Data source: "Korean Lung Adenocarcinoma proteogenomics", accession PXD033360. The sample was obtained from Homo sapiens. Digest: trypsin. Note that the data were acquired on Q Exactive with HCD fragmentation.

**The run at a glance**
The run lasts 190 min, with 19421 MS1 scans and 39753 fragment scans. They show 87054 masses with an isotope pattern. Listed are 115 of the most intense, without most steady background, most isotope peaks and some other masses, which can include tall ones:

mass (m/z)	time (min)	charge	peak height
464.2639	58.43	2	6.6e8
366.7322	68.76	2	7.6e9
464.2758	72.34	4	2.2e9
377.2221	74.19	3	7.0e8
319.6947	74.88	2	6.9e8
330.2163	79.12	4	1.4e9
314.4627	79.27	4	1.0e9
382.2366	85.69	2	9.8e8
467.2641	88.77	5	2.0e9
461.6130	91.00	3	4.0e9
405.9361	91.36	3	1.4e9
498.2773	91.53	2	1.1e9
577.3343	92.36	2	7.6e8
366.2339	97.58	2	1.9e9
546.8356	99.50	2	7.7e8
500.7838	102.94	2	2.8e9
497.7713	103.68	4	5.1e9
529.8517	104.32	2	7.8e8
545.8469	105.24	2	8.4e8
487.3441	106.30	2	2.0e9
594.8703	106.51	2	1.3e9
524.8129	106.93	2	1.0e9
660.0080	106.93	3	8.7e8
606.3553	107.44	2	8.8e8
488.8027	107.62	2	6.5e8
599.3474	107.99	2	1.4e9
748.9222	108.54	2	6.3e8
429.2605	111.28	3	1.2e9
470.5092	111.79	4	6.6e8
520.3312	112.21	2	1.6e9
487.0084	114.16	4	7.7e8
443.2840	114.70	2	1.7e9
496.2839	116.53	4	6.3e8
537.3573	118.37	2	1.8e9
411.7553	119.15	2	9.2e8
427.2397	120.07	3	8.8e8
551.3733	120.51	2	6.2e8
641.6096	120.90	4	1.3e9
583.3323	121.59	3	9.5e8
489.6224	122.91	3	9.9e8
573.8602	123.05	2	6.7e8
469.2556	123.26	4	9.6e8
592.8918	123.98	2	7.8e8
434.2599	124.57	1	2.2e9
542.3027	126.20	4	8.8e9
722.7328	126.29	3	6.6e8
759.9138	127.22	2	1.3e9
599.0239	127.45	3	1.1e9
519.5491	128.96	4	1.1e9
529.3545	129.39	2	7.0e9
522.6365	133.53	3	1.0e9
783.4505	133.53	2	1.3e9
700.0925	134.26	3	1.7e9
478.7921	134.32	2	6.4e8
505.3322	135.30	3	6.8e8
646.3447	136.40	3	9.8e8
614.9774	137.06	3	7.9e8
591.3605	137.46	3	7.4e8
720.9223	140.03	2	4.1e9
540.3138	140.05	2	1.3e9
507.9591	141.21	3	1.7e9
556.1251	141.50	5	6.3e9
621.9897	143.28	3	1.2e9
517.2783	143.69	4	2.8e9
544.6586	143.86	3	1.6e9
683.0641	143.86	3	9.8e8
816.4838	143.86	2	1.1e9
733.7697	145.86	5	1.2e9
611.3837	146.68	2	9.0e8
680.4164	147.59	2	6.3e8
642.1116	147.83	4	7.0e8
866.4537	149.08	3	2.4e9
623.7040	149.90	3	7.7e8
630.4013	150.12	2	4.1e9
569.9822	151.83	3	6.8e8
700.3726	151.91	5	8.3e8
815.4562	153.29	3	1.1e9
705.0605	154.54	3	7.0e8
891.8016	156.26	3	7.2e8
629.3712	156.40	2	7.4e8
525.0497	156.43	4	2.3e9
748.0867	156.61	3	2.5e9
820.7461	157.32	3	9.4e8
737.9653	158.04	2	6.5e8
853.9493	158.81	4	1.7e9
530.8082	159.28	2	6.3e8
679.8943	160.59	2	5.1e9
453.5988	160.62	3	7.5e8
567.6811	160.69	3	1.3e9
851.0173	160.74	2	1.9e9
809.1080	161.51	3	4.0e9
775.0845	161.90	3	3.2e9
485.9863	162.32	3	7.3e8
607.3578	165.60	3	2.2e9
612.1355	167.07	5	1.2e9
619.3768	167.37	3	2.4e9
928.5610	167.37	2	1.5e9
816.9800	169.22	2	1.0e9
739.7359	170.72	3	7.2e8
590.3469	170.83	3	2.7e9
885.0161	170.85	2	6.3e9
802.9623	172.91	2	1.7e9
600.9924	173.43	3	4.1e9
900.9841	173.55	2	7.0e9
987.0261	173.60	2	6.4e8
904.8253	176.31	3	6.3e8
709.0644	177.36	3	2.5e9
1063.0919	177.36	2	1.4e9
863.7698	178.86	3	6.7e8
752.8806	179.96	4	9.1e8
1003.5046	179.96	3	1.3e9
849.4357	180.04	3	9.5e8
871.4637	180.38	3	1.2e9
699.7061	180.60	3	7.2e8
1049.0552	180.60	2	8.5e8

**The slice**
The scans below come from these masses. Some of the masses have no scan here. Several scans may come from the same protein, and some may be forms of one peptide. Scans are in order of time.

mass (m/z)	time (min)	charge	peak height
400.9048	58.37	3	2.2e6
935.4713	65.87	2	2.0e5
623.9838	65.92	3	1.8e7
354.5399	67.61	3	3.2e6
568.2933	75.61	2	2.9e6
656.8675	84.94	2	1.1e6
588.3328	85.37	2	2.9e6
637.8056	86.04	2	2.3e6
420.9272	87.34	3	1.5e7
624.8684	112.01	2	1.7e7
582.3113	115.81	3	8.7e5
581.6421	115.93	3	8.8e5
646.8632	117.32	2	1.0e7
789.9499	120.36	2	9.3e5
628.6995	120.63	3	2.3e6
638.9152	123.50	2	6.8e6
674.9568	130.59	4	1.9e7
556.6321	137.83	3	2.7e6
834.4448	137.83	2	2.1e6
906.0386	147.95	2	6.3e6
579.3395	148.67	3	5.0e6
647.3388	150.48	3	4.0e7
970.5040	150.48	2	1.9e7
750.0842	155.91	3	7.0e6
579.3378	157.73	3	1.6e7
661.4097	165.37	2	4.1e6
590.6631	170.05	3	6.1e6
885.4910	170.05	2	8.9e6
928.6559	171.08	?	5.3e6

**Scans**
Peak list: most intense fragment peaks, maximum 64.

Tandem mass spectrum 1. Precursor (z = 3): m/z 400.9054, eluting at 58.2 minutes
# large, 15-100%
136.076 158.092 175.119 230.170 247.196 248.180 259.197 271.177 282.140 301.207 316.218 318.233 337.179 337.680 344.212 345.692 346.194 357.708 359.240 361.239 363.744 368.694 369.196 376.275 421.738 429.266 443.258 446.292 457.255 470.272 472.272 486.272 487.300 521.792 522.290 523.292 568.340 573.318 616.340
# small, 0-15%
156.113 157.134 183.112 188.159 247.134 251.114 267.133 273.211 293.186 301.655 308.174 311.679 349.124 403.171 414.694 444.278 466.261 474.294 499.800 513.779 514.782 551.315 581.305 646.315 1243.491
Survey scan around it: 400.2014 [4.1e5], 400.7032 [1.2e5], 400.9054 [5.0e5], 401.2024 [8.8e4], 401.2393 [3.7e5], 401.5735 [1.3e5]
Labelled peaks:
  175.119 y(1)
  359.240 y(3)
  487.300 y(4)
  616.340 y(5)
  301.207 b(1)
  429.266 b(2)
  293.186 b(3)++
  357.708 b(4)++
  421.738 b(5)++
  457.255 b(6)++
  158.092 y(1)-NH3
  271.177 y(2)-NH3
  470.272 y(4)-NH3
  568.340 b(3)-NH3
  273.211 a(1)
  230.170 whole tag
Call: [TMT6plex]-AQREQAIR, secure
Source protein: Large ribosomal subunit protein eL24 (RPL24, P83731)

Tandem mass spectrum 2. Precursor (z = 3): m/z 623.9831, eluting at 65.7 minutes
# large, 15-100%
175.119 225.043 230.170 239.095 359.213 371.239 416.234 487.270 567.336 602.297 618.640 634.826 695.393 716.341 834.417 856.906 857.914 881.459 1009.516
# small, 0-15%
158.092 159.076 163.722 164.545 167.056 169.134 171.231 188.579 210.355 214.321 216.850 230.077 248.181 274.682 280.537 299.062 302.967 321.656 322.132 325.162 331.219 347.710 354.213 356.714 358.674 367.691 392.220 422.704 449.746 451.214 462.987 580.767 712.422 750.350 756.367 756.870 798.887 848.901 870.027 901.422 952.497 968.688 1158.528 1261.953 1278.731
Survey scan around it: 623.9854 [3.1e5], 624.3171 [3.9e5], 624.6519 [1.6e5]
Labelled peaks:
  175.119 y(1)
  371.239 y(3)
  712.422 y(6)
  356.714 y(6)++
  449.746 y(8)++
  634.826 y(12)++
  756.367 y(15)++
  359.213 b(1)
  416.234 b(2)
  487.270 b(3)
  602.297 b(4)
  716.341 b(5)
  901.422 b(7)
  1158.528 b(10)
  750.350 b(13)++
  798.887 b(14)++
  158.092 y(1)-NH3
  354.213 y(3)-NH3
  567.336 y(5)-NH3
  695.393 y(6)-NH3
  881.459 y(8)-NH3
  952.497 y(9)-NH3
  1009.516 y(10)-NH3
  331.219 a(1)
  230.077 internal DN
  230.170 whole tag
  756.870 y(15)++ isotope
Call: [TMT6plex]-EGADNQGAGEQGRPVR, secure
Source protein: Y-box-binding protein 1 (YBX1, P67809)

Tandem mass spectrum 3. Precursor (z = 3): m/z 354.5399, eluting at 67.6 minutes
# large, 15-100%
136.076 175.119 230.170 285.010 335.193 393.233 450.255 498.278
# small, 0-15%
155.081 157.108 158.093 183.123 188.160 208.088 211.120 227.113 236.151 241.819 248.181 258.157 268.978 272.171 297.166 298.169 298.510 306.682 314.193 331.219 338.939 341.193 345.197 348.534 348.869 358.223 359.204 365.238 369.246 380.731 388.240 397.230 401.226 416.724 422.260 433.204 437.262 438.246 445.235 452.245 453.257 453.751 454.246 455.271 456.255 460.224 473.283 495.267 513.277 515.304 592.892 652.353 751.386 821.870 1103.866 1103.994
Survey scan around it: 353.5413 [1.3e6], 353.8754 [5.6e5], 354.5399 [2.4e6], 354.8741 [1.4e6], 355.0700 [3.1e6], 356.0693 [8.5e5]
Labelled peaks:
  175.119 y(1)
  331.219 y(2)
  515.304 y(4)
  258.157 y(4)++
  306.682 y(5)++
  335.193 y(6)++
  393.233 b(1)
  450.255 b(2)
  157.108 y(1)-H2O
  158.093 y(1)-NH3
  314.193 y(2)-NH3
  401.226 y(3)-NH3
  498.278 y(4)-NH3
  298.169 y(5)-NH3++
  652.353 y(6)-NH3
  365.238 a(1)
  422.260 a(2)
  348.534 p-H2O+++
  155.081 internal GP
  341.193 internal PSR
  438.246 internal PPSR
  136.076 imm(Y)
  230.170 whole tag
Call: [TMT6plex]-YGPPSRR, secure
Source protein: Serine/arginine-rich splicing factor 1 (SRSF1, Q07955)

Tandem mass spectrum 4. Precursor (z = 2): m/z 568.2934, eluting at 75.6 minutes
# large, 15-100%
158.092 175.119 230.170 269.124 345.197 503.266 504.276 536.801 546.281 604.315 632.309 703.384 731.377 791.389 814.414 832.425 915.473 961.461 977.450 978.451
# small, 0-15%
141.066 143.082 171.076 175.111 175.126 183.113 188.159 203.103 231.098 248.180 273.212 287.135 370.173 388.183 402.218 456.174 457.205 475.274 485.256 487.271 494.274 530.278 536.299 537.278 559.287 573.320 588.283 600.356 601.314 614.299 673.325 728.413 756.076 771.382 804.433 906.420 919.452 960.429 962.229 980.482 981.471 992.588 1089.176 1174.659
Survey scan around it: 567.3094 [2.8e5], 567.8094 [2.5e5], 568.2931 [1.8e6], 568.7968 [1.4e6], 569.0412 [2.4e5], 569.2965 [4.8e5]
Labelled peaks:
  175.119 y(1)
  504.276 y(4)
  791.389 y(7)
  345.197 b(1)
  402.218 b(2)
  503.266 b(3)
  632.309 b(4)
  731.377 b(5)
  832.425 b(6)
  961.461 b(7)
  158.092 y(1)-NH3
  287.135 y(2)-NH3
  388.183 y(3)-NH3
  485.256 b(3)-H2O
  614.299 b(4)-H2O
  814.414 b(6)-H2O
  475.274 a(3)
  604.315 a(4)
  703.384 a(5)
  804.433 a(6)
  559.287 p-H2O++
  203.103 internal TE-CO
  231.098 internal TE
  230.170 whole tag
Call: [TMT6plex]-DGTEVTER, secure
Source protein: Collagen alpha-1(XVII) chain (COL17A1, Q9UMD9)

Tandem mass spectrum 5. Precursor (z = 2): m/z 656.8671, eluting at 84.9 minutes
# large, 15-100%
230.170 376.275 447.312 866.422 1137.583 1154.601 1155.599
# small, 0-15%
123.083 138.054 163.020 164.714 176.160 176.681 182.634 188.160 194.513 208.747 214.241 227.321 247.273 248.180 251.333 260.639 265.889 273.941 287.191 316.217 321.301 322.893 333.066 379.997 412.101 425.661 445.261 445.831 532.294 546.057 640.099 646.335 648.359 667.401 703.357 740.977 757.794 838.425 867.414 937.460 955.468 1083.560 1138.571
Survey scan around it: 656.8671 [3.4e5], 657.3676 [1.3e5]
Labelled peaks:
  376.275 y(1)
  447.312 y(2)
  667.401 y(4)
  287.191 b(1)
  445.261 b(3)
  532.294 b(4)
  646.335 b(5)
  703.357 b(6)
  866.422 b(7)
  937.460 b(8)
  316.217 a(2)
  838.425 a(7)
  648.359 p-NH3++
  230.170 whole tag
Call: [TMT6plex]-GGTSNGYAK[TMT6plex], secure
Source protein: Collagen alpha-1(XVII) chain (COL17A1, Q9UMD9)

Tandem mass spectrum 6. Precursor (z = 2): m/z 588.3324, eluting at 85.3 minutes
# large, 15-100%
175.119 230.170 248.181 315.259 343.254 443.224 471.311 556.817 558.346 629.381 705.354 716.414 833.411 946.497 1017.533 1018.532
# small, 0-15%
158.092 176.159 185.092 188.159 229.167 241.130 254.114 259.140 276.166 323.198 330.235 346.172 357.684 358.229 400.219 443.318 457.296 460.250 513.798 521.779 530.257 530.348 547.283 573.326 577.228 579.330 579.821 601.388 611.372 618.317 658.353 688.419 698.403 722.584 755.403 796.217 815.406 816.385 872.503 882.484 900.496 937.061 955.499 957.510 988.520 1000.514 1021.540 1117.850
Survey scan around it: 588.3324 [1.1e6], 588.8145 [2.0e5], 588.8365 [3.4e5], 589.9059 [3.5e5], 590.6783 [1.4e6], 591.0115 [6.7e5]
Labelled peaks:
  175.119 y(1)
  276.166 y(2)
  460.250 y(4)
  547.283 y(5)
  618.317 y(6)
  705.354 y(7)
  833.411 y(8)
  343.254 b(1)
  471.311 b(2)
  558.346 b(3)
  629.381 b(4)
  716.414 b(5)
  900.496 b(7)
  158.092 y(1)-NH3
  259.140 y(2)-NH3
  346.172 y(3)-NH3
  443.224 y(4)-NH3
  530.257 y(5)-NH3
  815.406 y(8)-H2O
  816.385 y(8)-NH3
  611.372 b(4)-H2O
  698.403 b(5)-H2O
  882.484 b(7)-H2O
  315.259 a(1)
  443.318 a(2)
  530.348 a(3)
  601.388 a(4)
  688.419 a(5)
  872.503 a(7)
  579.330 p-H2O++
  579.821 p-NH3++
  185.092 internal SP
  230.170 whole tag
Call: [TMT6plex]-LQSASPSTR, secure
Source protein: Collagen alpha-1(XVII) chain (COL17A1, Q9UMD9)

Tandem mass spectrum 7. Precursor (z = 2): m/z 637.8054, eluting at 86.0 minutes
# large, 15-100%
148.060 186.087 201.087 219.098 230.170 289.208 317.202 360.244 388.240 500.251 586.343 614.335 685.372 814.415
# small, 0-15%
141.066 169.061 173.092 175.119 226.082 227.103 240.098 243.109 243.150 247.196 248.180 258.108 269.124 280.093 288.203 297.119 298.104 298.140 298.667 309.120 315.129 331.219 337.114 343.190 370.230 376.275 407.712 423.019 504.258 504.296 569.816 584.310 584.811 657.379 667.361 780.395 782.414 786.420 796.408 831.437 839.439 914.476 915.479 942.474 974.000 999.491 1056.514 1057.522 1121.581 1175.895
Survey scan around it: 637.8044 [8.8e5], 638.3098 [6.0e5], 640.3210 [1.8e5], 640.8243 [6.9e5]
Labelled peaks:
  148.060 y(1)
  219.098 y(2)
  317.202 b(1)
  388.240 b(2)
  614.335 b(4)
  685.372 b(5)
  814.415 b(6)
  942.474 b(7)
  999.491 b(8)
  1056.514 b(9)
  201.087 y(2)-H2O
  258.108 y(3)-H2O
  315.129 y(4)-H2O
  370.230 b(2)-H2O
  667.361 b(5)-H2O
  796.408 b(6)-H2O
  289.208 a(1)
  360.244 a(2)
  586.343 a(4)
  657.379 a(5)
  786.420 a(6)
  914.476 a(7)
  186.087 internal QG
  227.103 internal PE
  243.109 internal QGG
  298.140 internal APE
  230.170 whole tag
  1057.522 b(9) isotope
Call: [TMT6plex]-SAPEAEQGGAE, secure
Source protein: Y-box-binding protein 1 (YBX1, P67809)

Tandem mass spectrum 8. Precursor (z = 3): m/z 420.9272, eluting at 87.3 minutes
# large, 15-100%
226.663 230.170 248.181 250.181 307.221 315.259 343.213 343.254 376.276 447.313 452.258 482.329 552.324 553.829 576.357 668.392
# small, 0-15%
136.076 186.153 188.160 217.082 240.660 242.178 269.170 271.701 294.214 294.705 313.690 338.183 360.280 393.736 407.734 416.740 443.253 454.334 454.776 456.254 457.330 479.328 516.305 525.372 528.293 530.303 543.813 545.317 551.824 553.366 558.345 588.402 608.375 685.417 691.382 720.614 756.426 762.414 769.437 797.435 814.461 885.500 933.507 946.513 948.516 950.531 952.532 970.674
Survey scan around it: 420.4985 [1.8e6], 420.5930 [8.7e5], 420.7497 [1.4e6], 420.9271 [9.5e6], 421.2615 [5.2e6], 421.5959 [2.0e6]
Labelled peaks:
  376.276 y(1)
  447.313 y(2)
  576.357 y(3)
  691.382 y(4)
  762.414 y(5)
  343.254 b(1)
  250.181 b(2)++
  685.417 b(4)
  343.213 b(4)++
  814.461 b(5)
  407.734 b(5)++
  885.500 b(6)
  443.253 b(6)++
  558.345 y(3)-H2O
  482.329 b(2)-NH3
  553.366 b(3)-NH3
  668.392 b(4)-NH3
  797.435 b(5)-NH3
  315.259 a(1)
  230.170 whole tag
Call: [TMT6plex]-LRADEAK[TMT6plex], secure
Source protein: Laminin subunit beta-1 (LAMB1, P07942)

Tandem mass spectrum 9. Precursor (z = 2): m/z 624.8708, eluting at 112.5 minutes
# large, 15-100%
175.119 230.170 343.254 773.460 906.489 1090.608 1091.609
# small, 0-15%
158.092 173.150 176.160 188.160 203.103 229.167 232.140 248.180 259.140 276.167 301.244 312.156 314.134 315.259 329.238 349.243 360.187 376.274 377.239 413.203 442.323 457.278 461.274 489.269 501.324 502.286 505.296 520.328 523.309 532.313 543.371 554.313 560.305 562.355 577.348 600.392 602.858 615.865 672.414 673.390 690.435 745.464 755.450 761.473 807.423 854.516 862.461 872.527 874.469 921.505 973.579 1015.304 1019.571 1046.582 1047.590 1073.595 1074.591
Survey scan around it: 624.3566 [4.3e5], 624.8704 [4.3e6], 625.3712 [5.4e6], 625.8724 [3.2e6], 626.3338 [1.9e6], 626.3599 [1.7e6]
Labelled peaks:
  175.119 y(1)
  276.167 y(2)
  807.423 y(7)
  906.489 y(8)
  343.254 b(1)
  442.323 b(2)
  543.371 b(3)
  672.414 b(4)
  773.460 b(5)
  872.527 b(6)
  973.579 b(7)
  158.092 y(1)-NH3
  259.140 y(2)-NH3
  360.187 y(3)-NH3
  560.305 y(5)-NH3
  755.450 b(5)-H2O
  854.516 b(6)-H2O
  315.259 a(1)
  745.464 a(5)
  615.865 p-H2O++
  230.170 whole tag
Call: [TMT6plex]-IVTETVTTR, secure
Source protein: Collagen alpha-1(XVII) chain (COL17A1, Q9UMD9)
Probable co-eluting peptide: [TMT6plex]-VC[Carbamidomethyl]ALGGSK[TMT6plex] (2+, m/z 625.37): y(1) 376.274, b(2) 489.269, y(3) 520.328, y(4) 577.348, b(4) 673.390, y(5) 690.435, y(6) 761.473, b(7) 874.469, y(7) 921.505

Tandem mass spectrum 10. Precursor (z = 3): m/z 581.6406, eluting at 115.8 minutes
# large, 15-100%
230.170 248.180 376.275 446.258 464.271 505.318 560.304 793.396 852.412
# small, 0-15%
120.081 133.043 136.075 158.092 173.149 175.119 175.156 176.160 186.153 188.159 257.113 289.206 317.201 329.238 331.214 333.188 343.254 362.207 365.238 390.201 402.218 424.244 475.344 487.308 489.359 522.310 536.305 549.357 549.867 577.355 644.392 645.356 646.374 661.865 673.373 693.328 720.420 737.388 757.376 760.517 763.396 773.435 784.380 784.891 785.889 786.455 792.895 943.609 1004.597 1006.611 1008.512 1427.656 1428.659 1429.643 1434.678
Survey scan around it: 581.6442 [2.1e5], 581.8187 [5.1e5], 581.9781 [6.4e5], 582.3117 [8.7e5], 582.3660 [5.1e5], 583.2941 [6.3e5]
Labelled peaks:
  376.275 y(1)
  505.318 y(2)
  331.214 y(3)++
  446.258 y(5)++
  317.201 b(1)
  464.271 b(2)
  577.355 b(3)
  737.388 b(4)
  852.412 b(5)
  487.308 y(2)-H2O
  644.392 y(3)-NH3
  773.435 y(4)-NH3
  289.206 a(1)
  549.357 a(3)
  120.081 imm(F)
  133.043 imm(C(cam))
  230.170 whole tag
Call: [TMT6plex]-SFLC[Carbamidomethyl]DTEREK[TMT6plex], probable
Source protein: BLOC-2 complex member HPS5 (HPS5, Q9UPZ3)

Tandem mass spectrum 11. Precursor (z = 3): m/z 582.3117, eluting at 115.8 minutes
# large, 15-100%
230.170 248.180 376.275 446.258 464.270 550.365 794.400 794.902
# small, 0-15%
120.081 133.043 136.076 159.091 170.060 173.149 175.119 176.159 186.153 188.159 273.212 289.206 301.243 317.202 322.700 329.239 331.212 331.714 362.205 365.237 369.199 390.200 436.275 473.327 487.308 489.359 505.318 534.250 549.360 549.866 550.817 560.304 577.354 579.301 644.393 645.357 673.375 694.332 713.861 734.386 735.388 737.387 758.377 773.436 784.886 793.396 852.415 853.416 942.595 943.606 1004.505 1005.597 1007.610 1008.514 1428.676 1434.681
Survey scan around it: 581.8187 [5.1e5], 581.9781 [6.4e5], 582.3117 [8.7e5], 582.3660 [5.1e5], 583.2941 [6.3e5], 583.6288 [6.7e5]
Labelled peaks:
  376.275 y(1)
  505.318 y(2)
  331.212 y(3)++
  446.258 y(5)++
  713.861 y(9)++
  317.202 b(1)
  464.270 b(2)
  577.354 b(3)
  737.387 b(4)
  852.415 b(5)
  487.308 y(2)-H2O
  644.393 y(3)-NH3
  322.700 y(3)-NH3++
  773.436 y(4)-NH3
  289.206 a(1)
  436.275 a(2)
  549.360 a(3)
  120.081 imm(F)
  133.043 imm(C(cam))
  230.170 whole tag
  331.714 y(3)++ isotope
  550.365 a(3) isotope
  853.416 b(5) isotope
Call: [TMT6plex]-SFLC[Carbamidomethyl]DTEREK[TMT6plex] isolated at M+2, secure
Source protein: BLOC-2 complex member HPS5 (HPS5, Q9UPZ3)

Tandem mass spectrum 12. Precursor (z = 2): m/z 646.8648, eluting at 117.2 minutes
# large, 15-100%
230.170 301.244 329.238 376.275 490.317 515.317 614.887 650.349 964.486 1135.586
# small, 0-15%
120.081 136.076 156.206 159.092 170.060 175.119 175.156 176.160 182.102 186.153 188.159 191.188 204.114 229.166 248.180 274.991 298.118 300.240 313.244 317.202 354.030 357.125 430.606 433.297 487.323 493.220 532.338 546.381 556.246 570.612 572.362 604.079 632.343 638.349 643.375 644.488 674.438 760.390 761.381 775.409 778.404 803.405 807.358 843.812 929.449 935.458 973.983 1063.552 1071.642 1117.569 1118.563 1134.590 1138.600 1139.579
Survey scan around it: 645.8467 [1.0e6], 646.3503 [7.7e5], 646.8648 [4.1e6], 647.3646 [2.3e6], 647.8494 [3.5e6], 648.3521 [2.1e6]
Labelled peaks:
  376.275 y(1)
  433.297 y(2)
  490.317 y(3)
  650.349 y(4)
  778.404 y(5)
  964.486 y(6)
  329.238 b(1)
  515.317 b(2)
  643.375 b(3)
  803.405 b(4)
  761.381 y(5)-NH3
  301.244 a(1)
  487.323 a(2)
  775.409 a(4)
  638.349 p-NH3++
  159.092 imm(W)
  230.170 whole tag
Call: [TMT6plex]-VWQC[Carbamidomethyl]GGK[TMT6plex], secure
Source protein: Polypeptide N-acetylgalactosaminyltransferase 4 (GALNT4, Q8N4A0) (or a close relative)

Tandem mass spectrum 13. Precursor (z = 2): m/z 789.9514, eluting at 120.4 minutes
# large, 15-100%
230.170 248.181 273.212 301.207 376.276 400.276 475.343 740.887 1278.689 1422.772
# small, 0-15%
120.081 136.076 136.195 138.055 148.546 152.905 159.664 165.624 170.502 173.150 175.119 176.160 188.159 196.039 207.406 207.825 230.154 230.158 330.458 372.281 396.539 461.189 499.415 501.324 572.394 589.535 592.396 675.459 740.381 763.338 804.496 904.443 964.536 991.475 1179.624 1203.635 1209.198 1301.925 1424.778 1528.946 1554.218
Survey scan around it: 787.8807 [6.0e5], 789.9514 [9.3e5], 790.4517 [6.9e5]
Labelled peaks:
  376.276 y(1)
  475.343 y(2)
  675.459 y(4)
  804.496 y(5)
  964.536 y(6)
  1179.624 y(8)
  1278.689 y(9)
  301.207 b(1)
  400.276 b(2)
  501.324 b(3)
  904.443 b(6)
  991.475 b(7)
  1203.635 b(9)
  273.212 a(1)
  372.281 a(2)
  230.170 whole tag
Call: [TMT6plex]-AVTNC[Carbamidomethyl]ESLVK[TMT6plex], secure
Source protein: Histone-lysine N-methyltransferase SETDB1 (SETDB1, Q15047)

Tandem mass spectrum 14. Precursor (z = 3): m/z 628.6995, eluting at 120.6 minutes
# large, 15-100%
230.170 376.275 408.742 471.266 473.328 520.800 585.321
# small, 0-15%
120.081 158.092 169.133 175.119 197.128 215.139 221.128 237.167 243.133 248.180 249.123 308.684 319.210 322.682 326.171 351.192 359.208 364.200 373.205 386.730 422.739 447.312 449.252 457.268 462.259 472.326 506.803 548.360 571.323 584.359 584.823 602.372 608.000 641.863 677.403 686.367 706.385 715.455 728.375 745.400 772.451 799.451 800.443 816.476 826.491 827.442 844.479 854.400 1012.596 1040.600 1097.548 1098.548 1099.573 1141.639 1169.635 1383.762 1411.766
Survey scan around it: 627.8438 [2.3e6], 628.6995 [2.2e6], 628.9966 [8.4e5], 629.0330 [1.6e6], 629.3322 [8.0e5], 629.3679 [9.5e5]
Labelled peaks:
  376.275 y(1)
  473.328 y(2)
  237.167 y(2)++
  602.372 y(3)
  715.455 y(4)
  322.682 b(3)++
  745.400 b(4)
  373.205 b(4)++
  844.479 b(5)
  422.739 b(5)++
  471.266 b(6)++
  1040.600 b(7)
  520.800 b(7)++
  1169.635 b(8)
  585.321 b(8)++
  641.863 b(9)++
  1411.766 b(10)
  706.385 b(10)++
  584.359 y(3)-H2O
  826.491 y(5)-H2O
  728.375 b(4)-NH3
  364.200 b(4)-H2O++
  827.442 b(5)-NH3
  462.259 b(6)-H2O++
  816.476 a(5)
  1012.596 a(7)
  1141.639 a(8)
  1383.762 a(10)
  169.133 internal VP-CO
  197.128 internal VP
  215.139 internal EL-CO
  243.133 internal EL
  326.171 internal PVE
  230.170 whole tag
Call: [TMT6plex]-ERETVPVELEPK[TMT6plex], secure
Source protein: OTU domain-containing protein 4 (OTUD4, Q01804)

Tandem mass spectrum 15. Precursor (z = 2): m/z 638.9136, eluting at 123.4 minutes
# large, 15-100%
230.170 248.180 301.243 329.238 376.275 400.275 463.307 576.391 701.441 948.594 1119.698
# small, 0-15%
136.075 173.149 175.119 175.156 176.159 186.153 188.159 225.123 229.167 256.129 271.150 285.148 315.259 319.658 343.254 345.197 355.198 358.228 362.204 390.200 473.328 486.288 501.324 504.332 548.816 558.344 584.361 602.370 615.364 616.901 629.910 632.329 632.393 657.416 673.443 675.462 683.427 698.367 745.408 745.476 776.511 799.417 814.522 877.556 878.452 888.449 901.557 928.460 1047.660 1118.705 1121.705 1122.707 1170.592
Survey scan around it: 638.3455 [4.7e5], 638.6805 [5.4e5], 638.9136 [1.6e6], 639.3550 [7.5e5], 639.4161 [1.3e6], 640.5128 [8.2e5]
Labelled peaks:
  376.275 y(1)
  463.307 y(2)
  576.391 y(3)
  675.462 y(4)
  776.511 y(5)
  877.556 y(6)
  948.594 y(7)
  329.238 b(1)
  400.275 b(2)
  501.324 b(3)
  602.370 b(4)
  701.441 b(5)
  814.522 b(6)
  901.557 b(7)
  584.361 b(4)-H2O
  683.427 b(5)-H2O
  301.243 a(1)
  473.328 a(3)
  673.443 a(5)
  629.910 p-H2O++
  230.170 whole tag
Call: [TMT6plex]-VATTVISK[TMT6plex], secure
Source protein: Plasma protease C1 inhibitor (SERPING1, P05155)

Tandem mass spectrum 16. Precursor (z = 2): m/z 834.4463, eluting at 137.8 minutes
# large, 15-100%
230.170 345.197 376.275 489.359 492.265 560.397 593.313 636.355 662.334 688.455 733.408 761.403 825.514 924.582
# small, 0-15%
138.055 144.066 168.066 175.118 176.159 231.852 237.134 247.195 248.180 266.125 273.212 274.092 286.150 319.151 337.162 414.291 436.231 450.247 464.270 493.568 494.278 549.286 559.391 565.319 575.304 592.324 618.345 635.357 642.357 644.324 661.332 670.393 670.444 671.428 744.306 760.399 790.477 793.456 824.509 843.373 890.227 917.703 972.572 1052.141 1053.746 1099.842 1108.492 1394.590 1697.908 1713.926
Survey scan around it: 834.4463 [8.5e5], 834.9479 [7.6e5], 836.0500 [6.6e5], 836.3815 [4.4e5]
Labelled peaks:
  376.275 y(1)
  489.359 y(2)
  560.397 y(3)
  688.455 y(4)
  825.514 y(5)
  924.582 y(6)
  345.197 b(1)
  492.265 b(2)
  593.313 b(3)
  744.306 b(4)
  843.373 b(5)
  1108.492 b(7)
  670.444 y(4)-H2O
  671.428 y(4)-NH3
  575.304 b(3)-H2O
  464.270 a(2)
  565.319 a(3)
  237.134 internal VH
  266.125 internal HQ
  337.162 internal HQA
  436.231 internal VHQA
  450.247 internal HQAL
  230.170 whole tag
Call: [TMT6plex]-DFTC[Trioxidation]VHQALK[TMT6plex], probable
Source protein: Plasma protease C1 inhibitor (SERPING1, P05155)

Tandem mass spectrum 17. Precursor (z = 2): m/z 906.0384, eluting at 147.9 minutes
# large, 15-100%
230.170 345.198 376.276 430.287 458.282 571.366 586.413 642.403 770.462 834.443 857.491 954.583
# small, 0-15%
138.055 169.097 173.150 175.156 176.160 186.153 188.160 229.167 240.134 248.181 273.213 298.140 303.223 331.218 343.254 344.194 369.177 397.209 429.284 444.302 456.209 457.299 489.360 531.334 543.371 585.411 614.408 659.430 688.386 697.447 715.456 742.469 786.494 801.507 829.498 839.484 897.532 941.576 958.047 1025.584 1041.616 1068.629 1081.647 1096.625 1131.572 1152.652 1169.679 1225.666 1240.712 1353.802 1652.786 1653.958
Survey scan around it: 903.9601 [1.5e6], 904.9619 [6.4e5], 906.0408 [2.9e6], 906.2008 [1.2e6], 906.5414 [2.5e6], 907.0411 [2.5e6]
Labelled peaks:
  376.276 y(1)
  489.360 y(2)
  586.413 y(3)
  715.456 y(4)
  786.494 y(5)
  954.583 y(7)
  1041.616 y(8)
  1169.679 y(9)
  1240.712 y(10)
  1353.802 y(11)
  345.198 b(1)
  458.282 b(2)
  571.366 b(3)
  642.403 b(4)
  770.462 b(5)
  857.491 b(6)
  1025.584 b(8)
  1096.625 b(9)
  1225.666 b(10)
  697.447 y(4)-H2O
  1152.652 y(9)-NH3
  839.484 b(6)-H2O
  430.287 a(2)
  543.371 a(3)
  614.408 a(4)
  742.469 a(5)
  829.498 a(6)
  1068.629 a(9)
  897.532 p-NH3++
  169.097 internal PA
  240.134 internal PAA
  298.140 internal AEP
  369.177 internal PAAE
  230.170 whole tag
Call: [TMT6plex]-DILAQSPAAEPLK[TMT6plex], secure
Source protein: Laminin subunit beta-1 (LAMB1, P07942)

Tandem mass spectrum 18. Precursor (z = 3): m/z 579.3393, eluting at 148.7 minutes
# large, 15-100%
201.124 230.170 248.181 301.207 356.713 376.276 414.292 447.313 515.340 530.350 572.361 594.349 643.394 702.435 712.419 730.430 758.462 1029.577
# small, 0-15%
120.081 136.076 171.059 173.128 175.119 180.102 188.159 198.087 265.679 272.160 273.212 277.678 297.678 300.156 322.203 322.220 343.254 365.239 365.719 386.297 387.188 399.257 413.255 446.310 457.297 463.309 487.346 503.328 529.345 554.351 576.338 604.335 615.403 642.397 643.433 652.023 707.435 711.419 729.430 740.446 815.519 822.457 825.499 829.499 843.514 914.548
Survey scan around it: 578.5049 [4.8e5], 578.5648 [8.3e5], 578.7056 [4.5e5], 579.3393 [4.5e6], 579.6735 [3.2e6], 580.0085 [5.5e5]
Labelled peaks:
  376.276 y(1)
  447.313 y(2)
  594.349 y(3)
  297.678 y(3)++
  707.435 y(4)
  822.457 y(5)
  301.207 b(1)
  414.292 b(2)
  515.340 b(3)
  572.361 b(4)
  643.394 b(5)
  730.430 b(6)
  843.514 b(7)
  914.548 b(8)
  1029.577 b(9)
  530.350 y(3)-CH4SO
  576.338 y(3)-H2O
  265.679 y(3)-CH4SO++
  643.433 y(4)-CH4SO
  758.462 y(5)-CH4SO
  829.499 y(6)-CH4SO
  554.351 b(4)-H2O
  712.419 b(6)-H2O
  825.499 b(7)-H2O
  273.212 a(1)
  386.297 a(2)
  487.346 a(3)
  615.403 a(5)
  702.435 a(6)
  815.519 a(7)
  173.128 internal SL-CO
  201.124 internal SL
  272.160 internal ITG
  300.156 internal LAD
  387.188 internal SLAD
  230.170 whole tag
Call: [TMT6plex]-AITGASLADIM[Oxidation]AK[TMT6plex], secure
Source protein: Large ribosomal subunit protein eL24 (RPL24, P83731)

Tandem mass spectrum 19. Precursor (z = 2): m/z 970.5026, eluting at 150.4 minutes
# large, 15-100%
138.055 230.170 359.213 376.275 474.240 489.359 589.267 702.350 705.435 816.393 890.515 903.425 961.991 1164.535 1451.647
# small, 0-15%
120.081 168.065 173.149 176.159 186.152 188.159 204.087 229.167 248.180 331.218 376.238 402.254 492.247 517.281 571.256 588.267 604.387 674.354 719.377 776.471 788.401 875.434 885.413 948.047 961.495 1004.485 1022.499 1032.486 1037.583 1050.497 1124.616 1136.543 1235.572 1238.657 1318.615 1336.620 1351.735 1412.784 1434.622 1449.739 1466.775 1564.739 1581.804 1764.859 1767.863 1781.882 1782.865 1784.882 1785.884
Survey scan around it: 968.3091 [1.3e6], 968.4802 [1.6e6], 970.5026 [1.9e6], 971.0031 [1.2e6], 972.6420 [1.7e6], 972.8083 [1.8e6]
Labelled peaks:
  376.275 y(1)
  489.359 y(2)
  604.387 y(3)
  705.435 y(4)
  776.471 y(5)
  890.515 y(6)
  1037.583 y(7)
  1124.616 y(8)
  1238.657 y(9)
  1351.735 y(10)
  1466.775 y(11)
  1581.804 y(12)
  359.213 b(1)
  474.240 b(2)
  589.267 b(3)
  702.350 b(4)
  816.393 b(5)
  903.425 b(6)
  1050.497 b(7)
  1164.535 b(8)
  1235.572 b(9)
  1336.620 b(10)
  1451.647 b(11)
  1564.739 b(12)
  1449.739 y(11)-NH3
  571.256 b(3)-H2O
  885.413 b(6)-H2O
  1032.486 b(7)-H2O
  1318.615 b(10)-H2O
  1434.622 b(11)-NH3
  331.218 a(1)
  674.354 a(4)
  788.401 a(5)
  875.434 a(6)
  1022.499 a(7)
  1136.543 a(8)
  961.495 p-H2O++
  961.991 p-NH3++
  120.081 imm(F)
  230.170 whole tag
Call: [TMT6plex]-EDDLNSFNATDLK[TMT6plex], secure
Source protein: Leukotriene A-4 hydrolase (LTA4H, P09960)

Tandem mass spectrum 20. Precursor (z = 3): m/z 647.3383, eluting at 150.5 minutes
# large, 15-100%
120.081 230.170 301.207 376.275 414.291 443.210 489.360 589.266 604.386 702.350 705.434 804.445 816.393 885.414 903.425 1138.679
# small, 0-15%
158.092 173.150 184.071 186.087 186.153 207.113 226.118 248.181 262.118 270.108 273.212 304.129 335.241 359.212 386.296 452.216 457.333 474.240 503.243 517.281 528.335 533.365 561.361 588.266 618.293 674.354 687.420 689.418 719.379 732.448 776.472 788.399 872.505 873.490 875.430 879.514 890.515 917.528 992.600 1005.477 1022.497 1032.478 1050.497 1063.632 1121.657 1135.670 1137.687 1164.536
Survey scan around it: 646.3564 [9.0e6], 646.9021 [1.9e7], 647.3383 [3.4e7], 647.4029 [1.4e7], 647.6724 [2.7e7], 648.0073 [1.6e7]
Same neutral mass as scan 19, at another charge and at about the same time. Recurring here: scan 19's b(7), b(8), y(1), y(2), y(3), y(4), y(5) and y(6).
Labelled peaks:
  376.275 y(1)
  489.360 y(2)
  604.386 y(3)
  705.434 y(4)
  776.472 y(5)
  890.515 y(6)
  359.212 b(1)
  474.240 b(2)
  589.266 b(3)
  702.350 b(4)
  816.393 b(5)
  903.425 b(6)
  1050.497 b(7)
  1164.536 b(8)
  687.420 y(4)-H2O
  872.505 y(6)-H2O
  873.490 y(6)-NH3
  885.414 b(6)-H2O
  1032.478 b(7)-H2O
  674.354 a(4)
  788.399 a(5)
  875.430 a(6)
  1022.497 a(7)
  158.092 internal NA-CO
  186.087 internal NA
  262.118 internal FN
  120.081 imm(F)
  230.170 whole tag
Call: [TMT6plex]-EDDLNSFNATDLK[TMT6plex], secure
Source protein: Leukotriene A-4 hydrolase (LTA4H, P09960)

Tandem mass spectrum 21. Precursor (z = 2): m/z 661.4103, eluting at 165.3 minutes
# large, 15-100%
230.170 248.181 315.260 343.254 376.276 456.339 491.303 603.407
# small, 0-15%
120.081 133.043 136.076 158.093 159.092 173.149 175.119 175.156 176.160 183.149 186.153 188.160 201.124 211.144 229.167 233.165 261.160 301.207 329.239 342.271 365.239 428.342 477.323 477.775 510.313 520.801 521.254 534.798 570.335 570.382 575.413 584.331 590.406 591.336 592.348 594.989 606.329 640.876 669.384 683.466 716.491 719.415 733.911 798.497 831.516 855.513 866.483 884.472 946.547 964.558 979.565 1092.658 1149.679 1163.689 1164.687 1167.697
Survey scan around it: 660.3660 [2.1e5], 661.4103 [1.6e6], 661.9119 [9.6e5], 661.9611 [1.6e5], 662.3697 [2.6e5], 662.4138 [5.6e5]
Labelled peaks:
  376.276 y(1)
  491.303 y(2)
  606.329 y(3)
  719.415 y(4)
  866.483 y(5)
  979.565 y(6)
  343.254 b(1)
  456.339 b(2)
  603.407 b(3)
  716.491 b(4)
  831.516 b(5)
  946.547 b(6)
  315.260 a(1)
  428.342 a(2)
  575.413 a(3)
  233.165 internal LF-CO
  261.160 internal LF
  120.081 imm(F)
  230.170 whole tag
Call: [TMT6plex]-ILFLDDK[TMT6plex], secure
Source protein: Histone-lysine N-methyltransferase SETDB1 (SETDB1, Q15047)

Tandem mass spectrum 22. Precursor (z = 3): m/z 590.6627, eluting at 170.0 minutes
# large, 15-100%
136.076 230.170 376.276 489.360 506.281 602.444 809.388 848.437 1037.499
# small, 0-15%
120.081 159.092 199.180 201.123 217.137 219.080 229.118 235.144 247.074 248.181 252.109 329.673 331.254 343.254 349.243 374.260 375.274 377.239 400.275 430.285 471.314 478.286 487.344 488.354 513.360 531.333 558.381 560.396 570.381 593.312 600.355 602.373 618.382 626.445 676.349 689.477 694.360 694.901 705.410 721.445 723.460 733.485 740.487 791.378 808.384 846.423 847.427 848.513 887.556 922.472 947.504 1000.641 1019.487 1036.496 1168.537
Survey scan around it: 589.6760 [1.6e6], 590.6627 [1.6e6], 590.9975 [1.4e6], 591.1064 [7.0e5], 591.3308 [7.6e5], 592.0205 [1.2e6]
Labelled peaks:
  376.276 y(1)
  489.360 y(2)
  602.444 y(3)
  733.485 y(4)
  848.513 y(5)
  377.239 b(1)
  506.281 b(2)
  593.312 b(3)
  694.360 b(4)
  809.388 b(5)
  922.472 b(6)
  1037.499 b(7)
  1168.537 b(8)
  676.349 b(4)-H2O
  791.378 b(5)-H2O
  1019.487 b(7)-H2O
  349.243 a(1)
  478.286 a(2)
  201.123 internal DL-CO
  219.080 internal DM-CO
  229.118 internal DL
  247.074 internal DM
  120.081 imm(F)
  230.170 whole tag
Call: [TMT6plex]-FESTDLDMLIK[TMT6plex], secure
Source protein: Nucleobindin-2 (NUCB2, P80303)

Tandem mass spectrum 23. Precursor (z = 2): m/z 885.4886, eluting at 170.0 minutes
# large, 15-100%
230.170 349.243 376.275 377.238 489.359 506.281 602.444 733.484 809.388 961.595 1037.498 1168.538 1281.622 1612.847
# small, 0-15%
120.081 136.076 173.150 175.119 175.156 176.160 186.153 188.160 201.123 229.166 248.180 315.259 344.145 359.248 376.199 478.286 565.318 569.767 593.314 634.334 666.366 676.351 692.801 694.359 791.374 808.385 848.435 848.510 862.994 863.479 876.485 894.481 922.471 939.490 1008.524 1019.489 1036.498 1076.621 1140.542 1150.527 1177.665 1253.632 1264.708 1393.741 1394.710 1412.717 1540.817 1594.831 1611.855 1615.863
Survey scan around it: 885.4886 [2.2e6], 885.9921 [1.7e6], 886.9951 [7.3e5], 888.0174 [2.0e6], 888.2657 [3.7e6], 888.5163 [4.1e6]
Same neutral mass as scan 22, in a different charge state and at about the same time. The peaks in common include that scan's b(6), b(7), b(8), y(1), y(2), y(3), y(4) and y(5).
Labelled peaks:
  376.275 y(1)
  489.359 y(2)
  602.444 y(3)
  733.484 y(4)
  848.510 y(5)
  961.595 y(6)
  1076.621 y(7)
  1177.665 y(8)
  1264.708 y(9)
  1393.741 y(10)
  377.238 b(1)
  506.281 b(2)
  593.314 b(3)
  694.359 b(4)
  809.388 b(5)
  922.471 b(6)
  1037.498 b(7)
  1168.538 b(8)
  1281.622 b(9)
  1394.710 b(10)
  359.248 y(1)-NH3
  676.351 b(4)-H2O
  791.374 b(5)-H2O
  1019.489 b(7)-H2O
  1150.527 b(8)-H2O
  349.243 a(1)
  478.286 a(2)
  565.318 a(3)
  666.366 a(4)
  894.481 a(6)
  1140.542 a(8)
  1253.632 a(9)
  876.485 p-H2O++
  344.145 internal DLD
  120.081 imm(F)
  230.170 whole tag
Call: [TMT6plex]-FESTDLDMLIK[TMT6plex], secure
Source protein: Nucleobindin-2 (NUCB2, P80303)

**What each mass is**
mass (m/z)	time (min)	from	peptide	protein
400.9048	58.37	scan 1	[TMT6plex]-AQREQAIR	RPL24
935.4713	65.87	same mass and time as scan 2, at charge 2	[TMT6plex]-EGADNQGAGEQGRPVR	YBX1
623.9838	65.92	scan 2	[TMT6plex]-EGADNQGAGEQGRPVR	YBX1
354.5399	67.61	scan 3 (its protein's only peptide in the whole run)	[TMT6plex]-YGPPSRR	SRSF1 (rests on one peptide)
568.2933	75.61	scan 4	[TMT6plex]-DGTEVTER	COL17A1
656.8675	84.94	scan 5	[TMT6plex]-GGTSNGYAK[TMT6plex]	COL17A1
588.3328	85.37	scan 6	[TMT6plex]-LQSASPSTR	COL17A1
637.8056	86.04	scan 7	[TMT6plex]-SAPEAEQGGAE	YBX1
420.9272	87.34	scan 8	[TMT6plex]-LRADEAK[TMT6plex]	LAMB1
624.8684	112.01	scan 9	[TMT6plex]-IVTETVTTR	COL17A1
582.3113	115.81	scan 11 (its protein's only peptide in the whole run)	[TMT6plex]-SFLC[Carbamidomethyl]DTEREK[TMT6plex] isolated at M+2	HPS5 (rests on one peptide)
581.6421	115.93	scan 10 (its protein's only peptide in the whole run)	[TMT6plex]-SFLC[Carbamidomethyl]DTEREK[TMT6plex]	HPS5 (rests on one peptide)
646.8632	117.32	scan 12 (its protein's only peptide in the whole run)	[TMT6plex]-VWQC[Carbamidomethyl]GGK[TMT6plex]	GALNT4 (or a close relative) (rests on one peptide)
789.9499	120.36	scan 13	[TMT6plex]-AVTNC[Carbamidomethyl]ESLVK[TMT6plex]	SETDB1
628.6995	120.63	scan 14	[TMT6plex]-ERETVPVELEPK[TMT6plex]	OTUD4
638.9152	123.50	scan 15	[TMT6plex]-VATTVISK[TMT6plex]	SERPING1
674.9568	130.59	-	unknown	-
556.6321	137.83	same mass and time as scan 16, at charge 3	[TMT6plex]-DFTC[Trioxidation]VHQALK[TMT6plex]	SERPING1
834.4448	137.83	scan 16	[TMT6plex]-DFTC[Trioxidation]VHQALK[TMT6plex]	SERPING1
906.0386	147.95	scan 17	[TMT6plex]-DILAQSPAAEPLK[TMT6plex]	LAMB1
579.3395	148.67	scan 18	[TMT6plex]-AITGASLADIM[Oxidation]AK[TMT6plex]	RPL24
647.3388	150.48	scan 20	[TMT6plex]-EDDLNSFNATDLK[TMT6plex]	LTA4H
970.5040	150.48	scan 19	[TMT6plex]-EDDLNSFNATDLK[TMT6plex]	LTA4H
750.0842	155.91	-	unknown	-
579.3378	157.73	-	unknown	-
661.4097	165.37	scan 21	[TMT6plex]-ILFLDDK[TMT6plex]	SETDB1
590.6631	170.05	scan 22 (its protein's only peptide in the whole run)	[TMT6plex]-FESTDLDMLIK[TMT6plex]	NUCB2 (rests on one peptide)
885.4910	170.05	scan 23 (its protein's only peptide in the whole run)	[TMT6plex]-FESTDLDMLIK[TMT6plex]	NUCB2 (rests on one peptide)
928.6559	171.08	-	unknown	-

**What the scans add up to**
- Scans 1 and 18: 2 peptides of Large ribosomal subunit protein eL24 (RPL24, P83731). These scans cover residues 81-93 and 103-110 of its 157 residues.
- Scans 2 and 7: 2 peptides of Y-box-binding protein 1 (YBX1, P67809). These scans cover residues 219-234 and 314-324 of its 324 residues.
- Scans 4, 5, 6 and 9: 4 peptides of Collagen alpha-1(XVII) chain (COL17A1, Q9UMD9). These scans cover residues 10-26, 34-42 and 146-154 of its 1497 residues.
- Scans 8 and 17: 2 peptides of Laminin subunit beta-1 (LAMB1, P07942). These scans cover residues 1232-1244 and 1470-1476 of its 1786 residues.
- Scans 13 and 21: 2 peptides of Histone-lysine N-methyltransferase SETDB1 (SETDB1, Q15047). These scans cover residues 88-97 and 377-383 of its 1291 residues.
- Scans 15 and 16: 2 peptides of Plasma protease C1 inhibitor (SERPING1, P05155). These scans cover residues 45-52 and 202-211 of its 500 residues.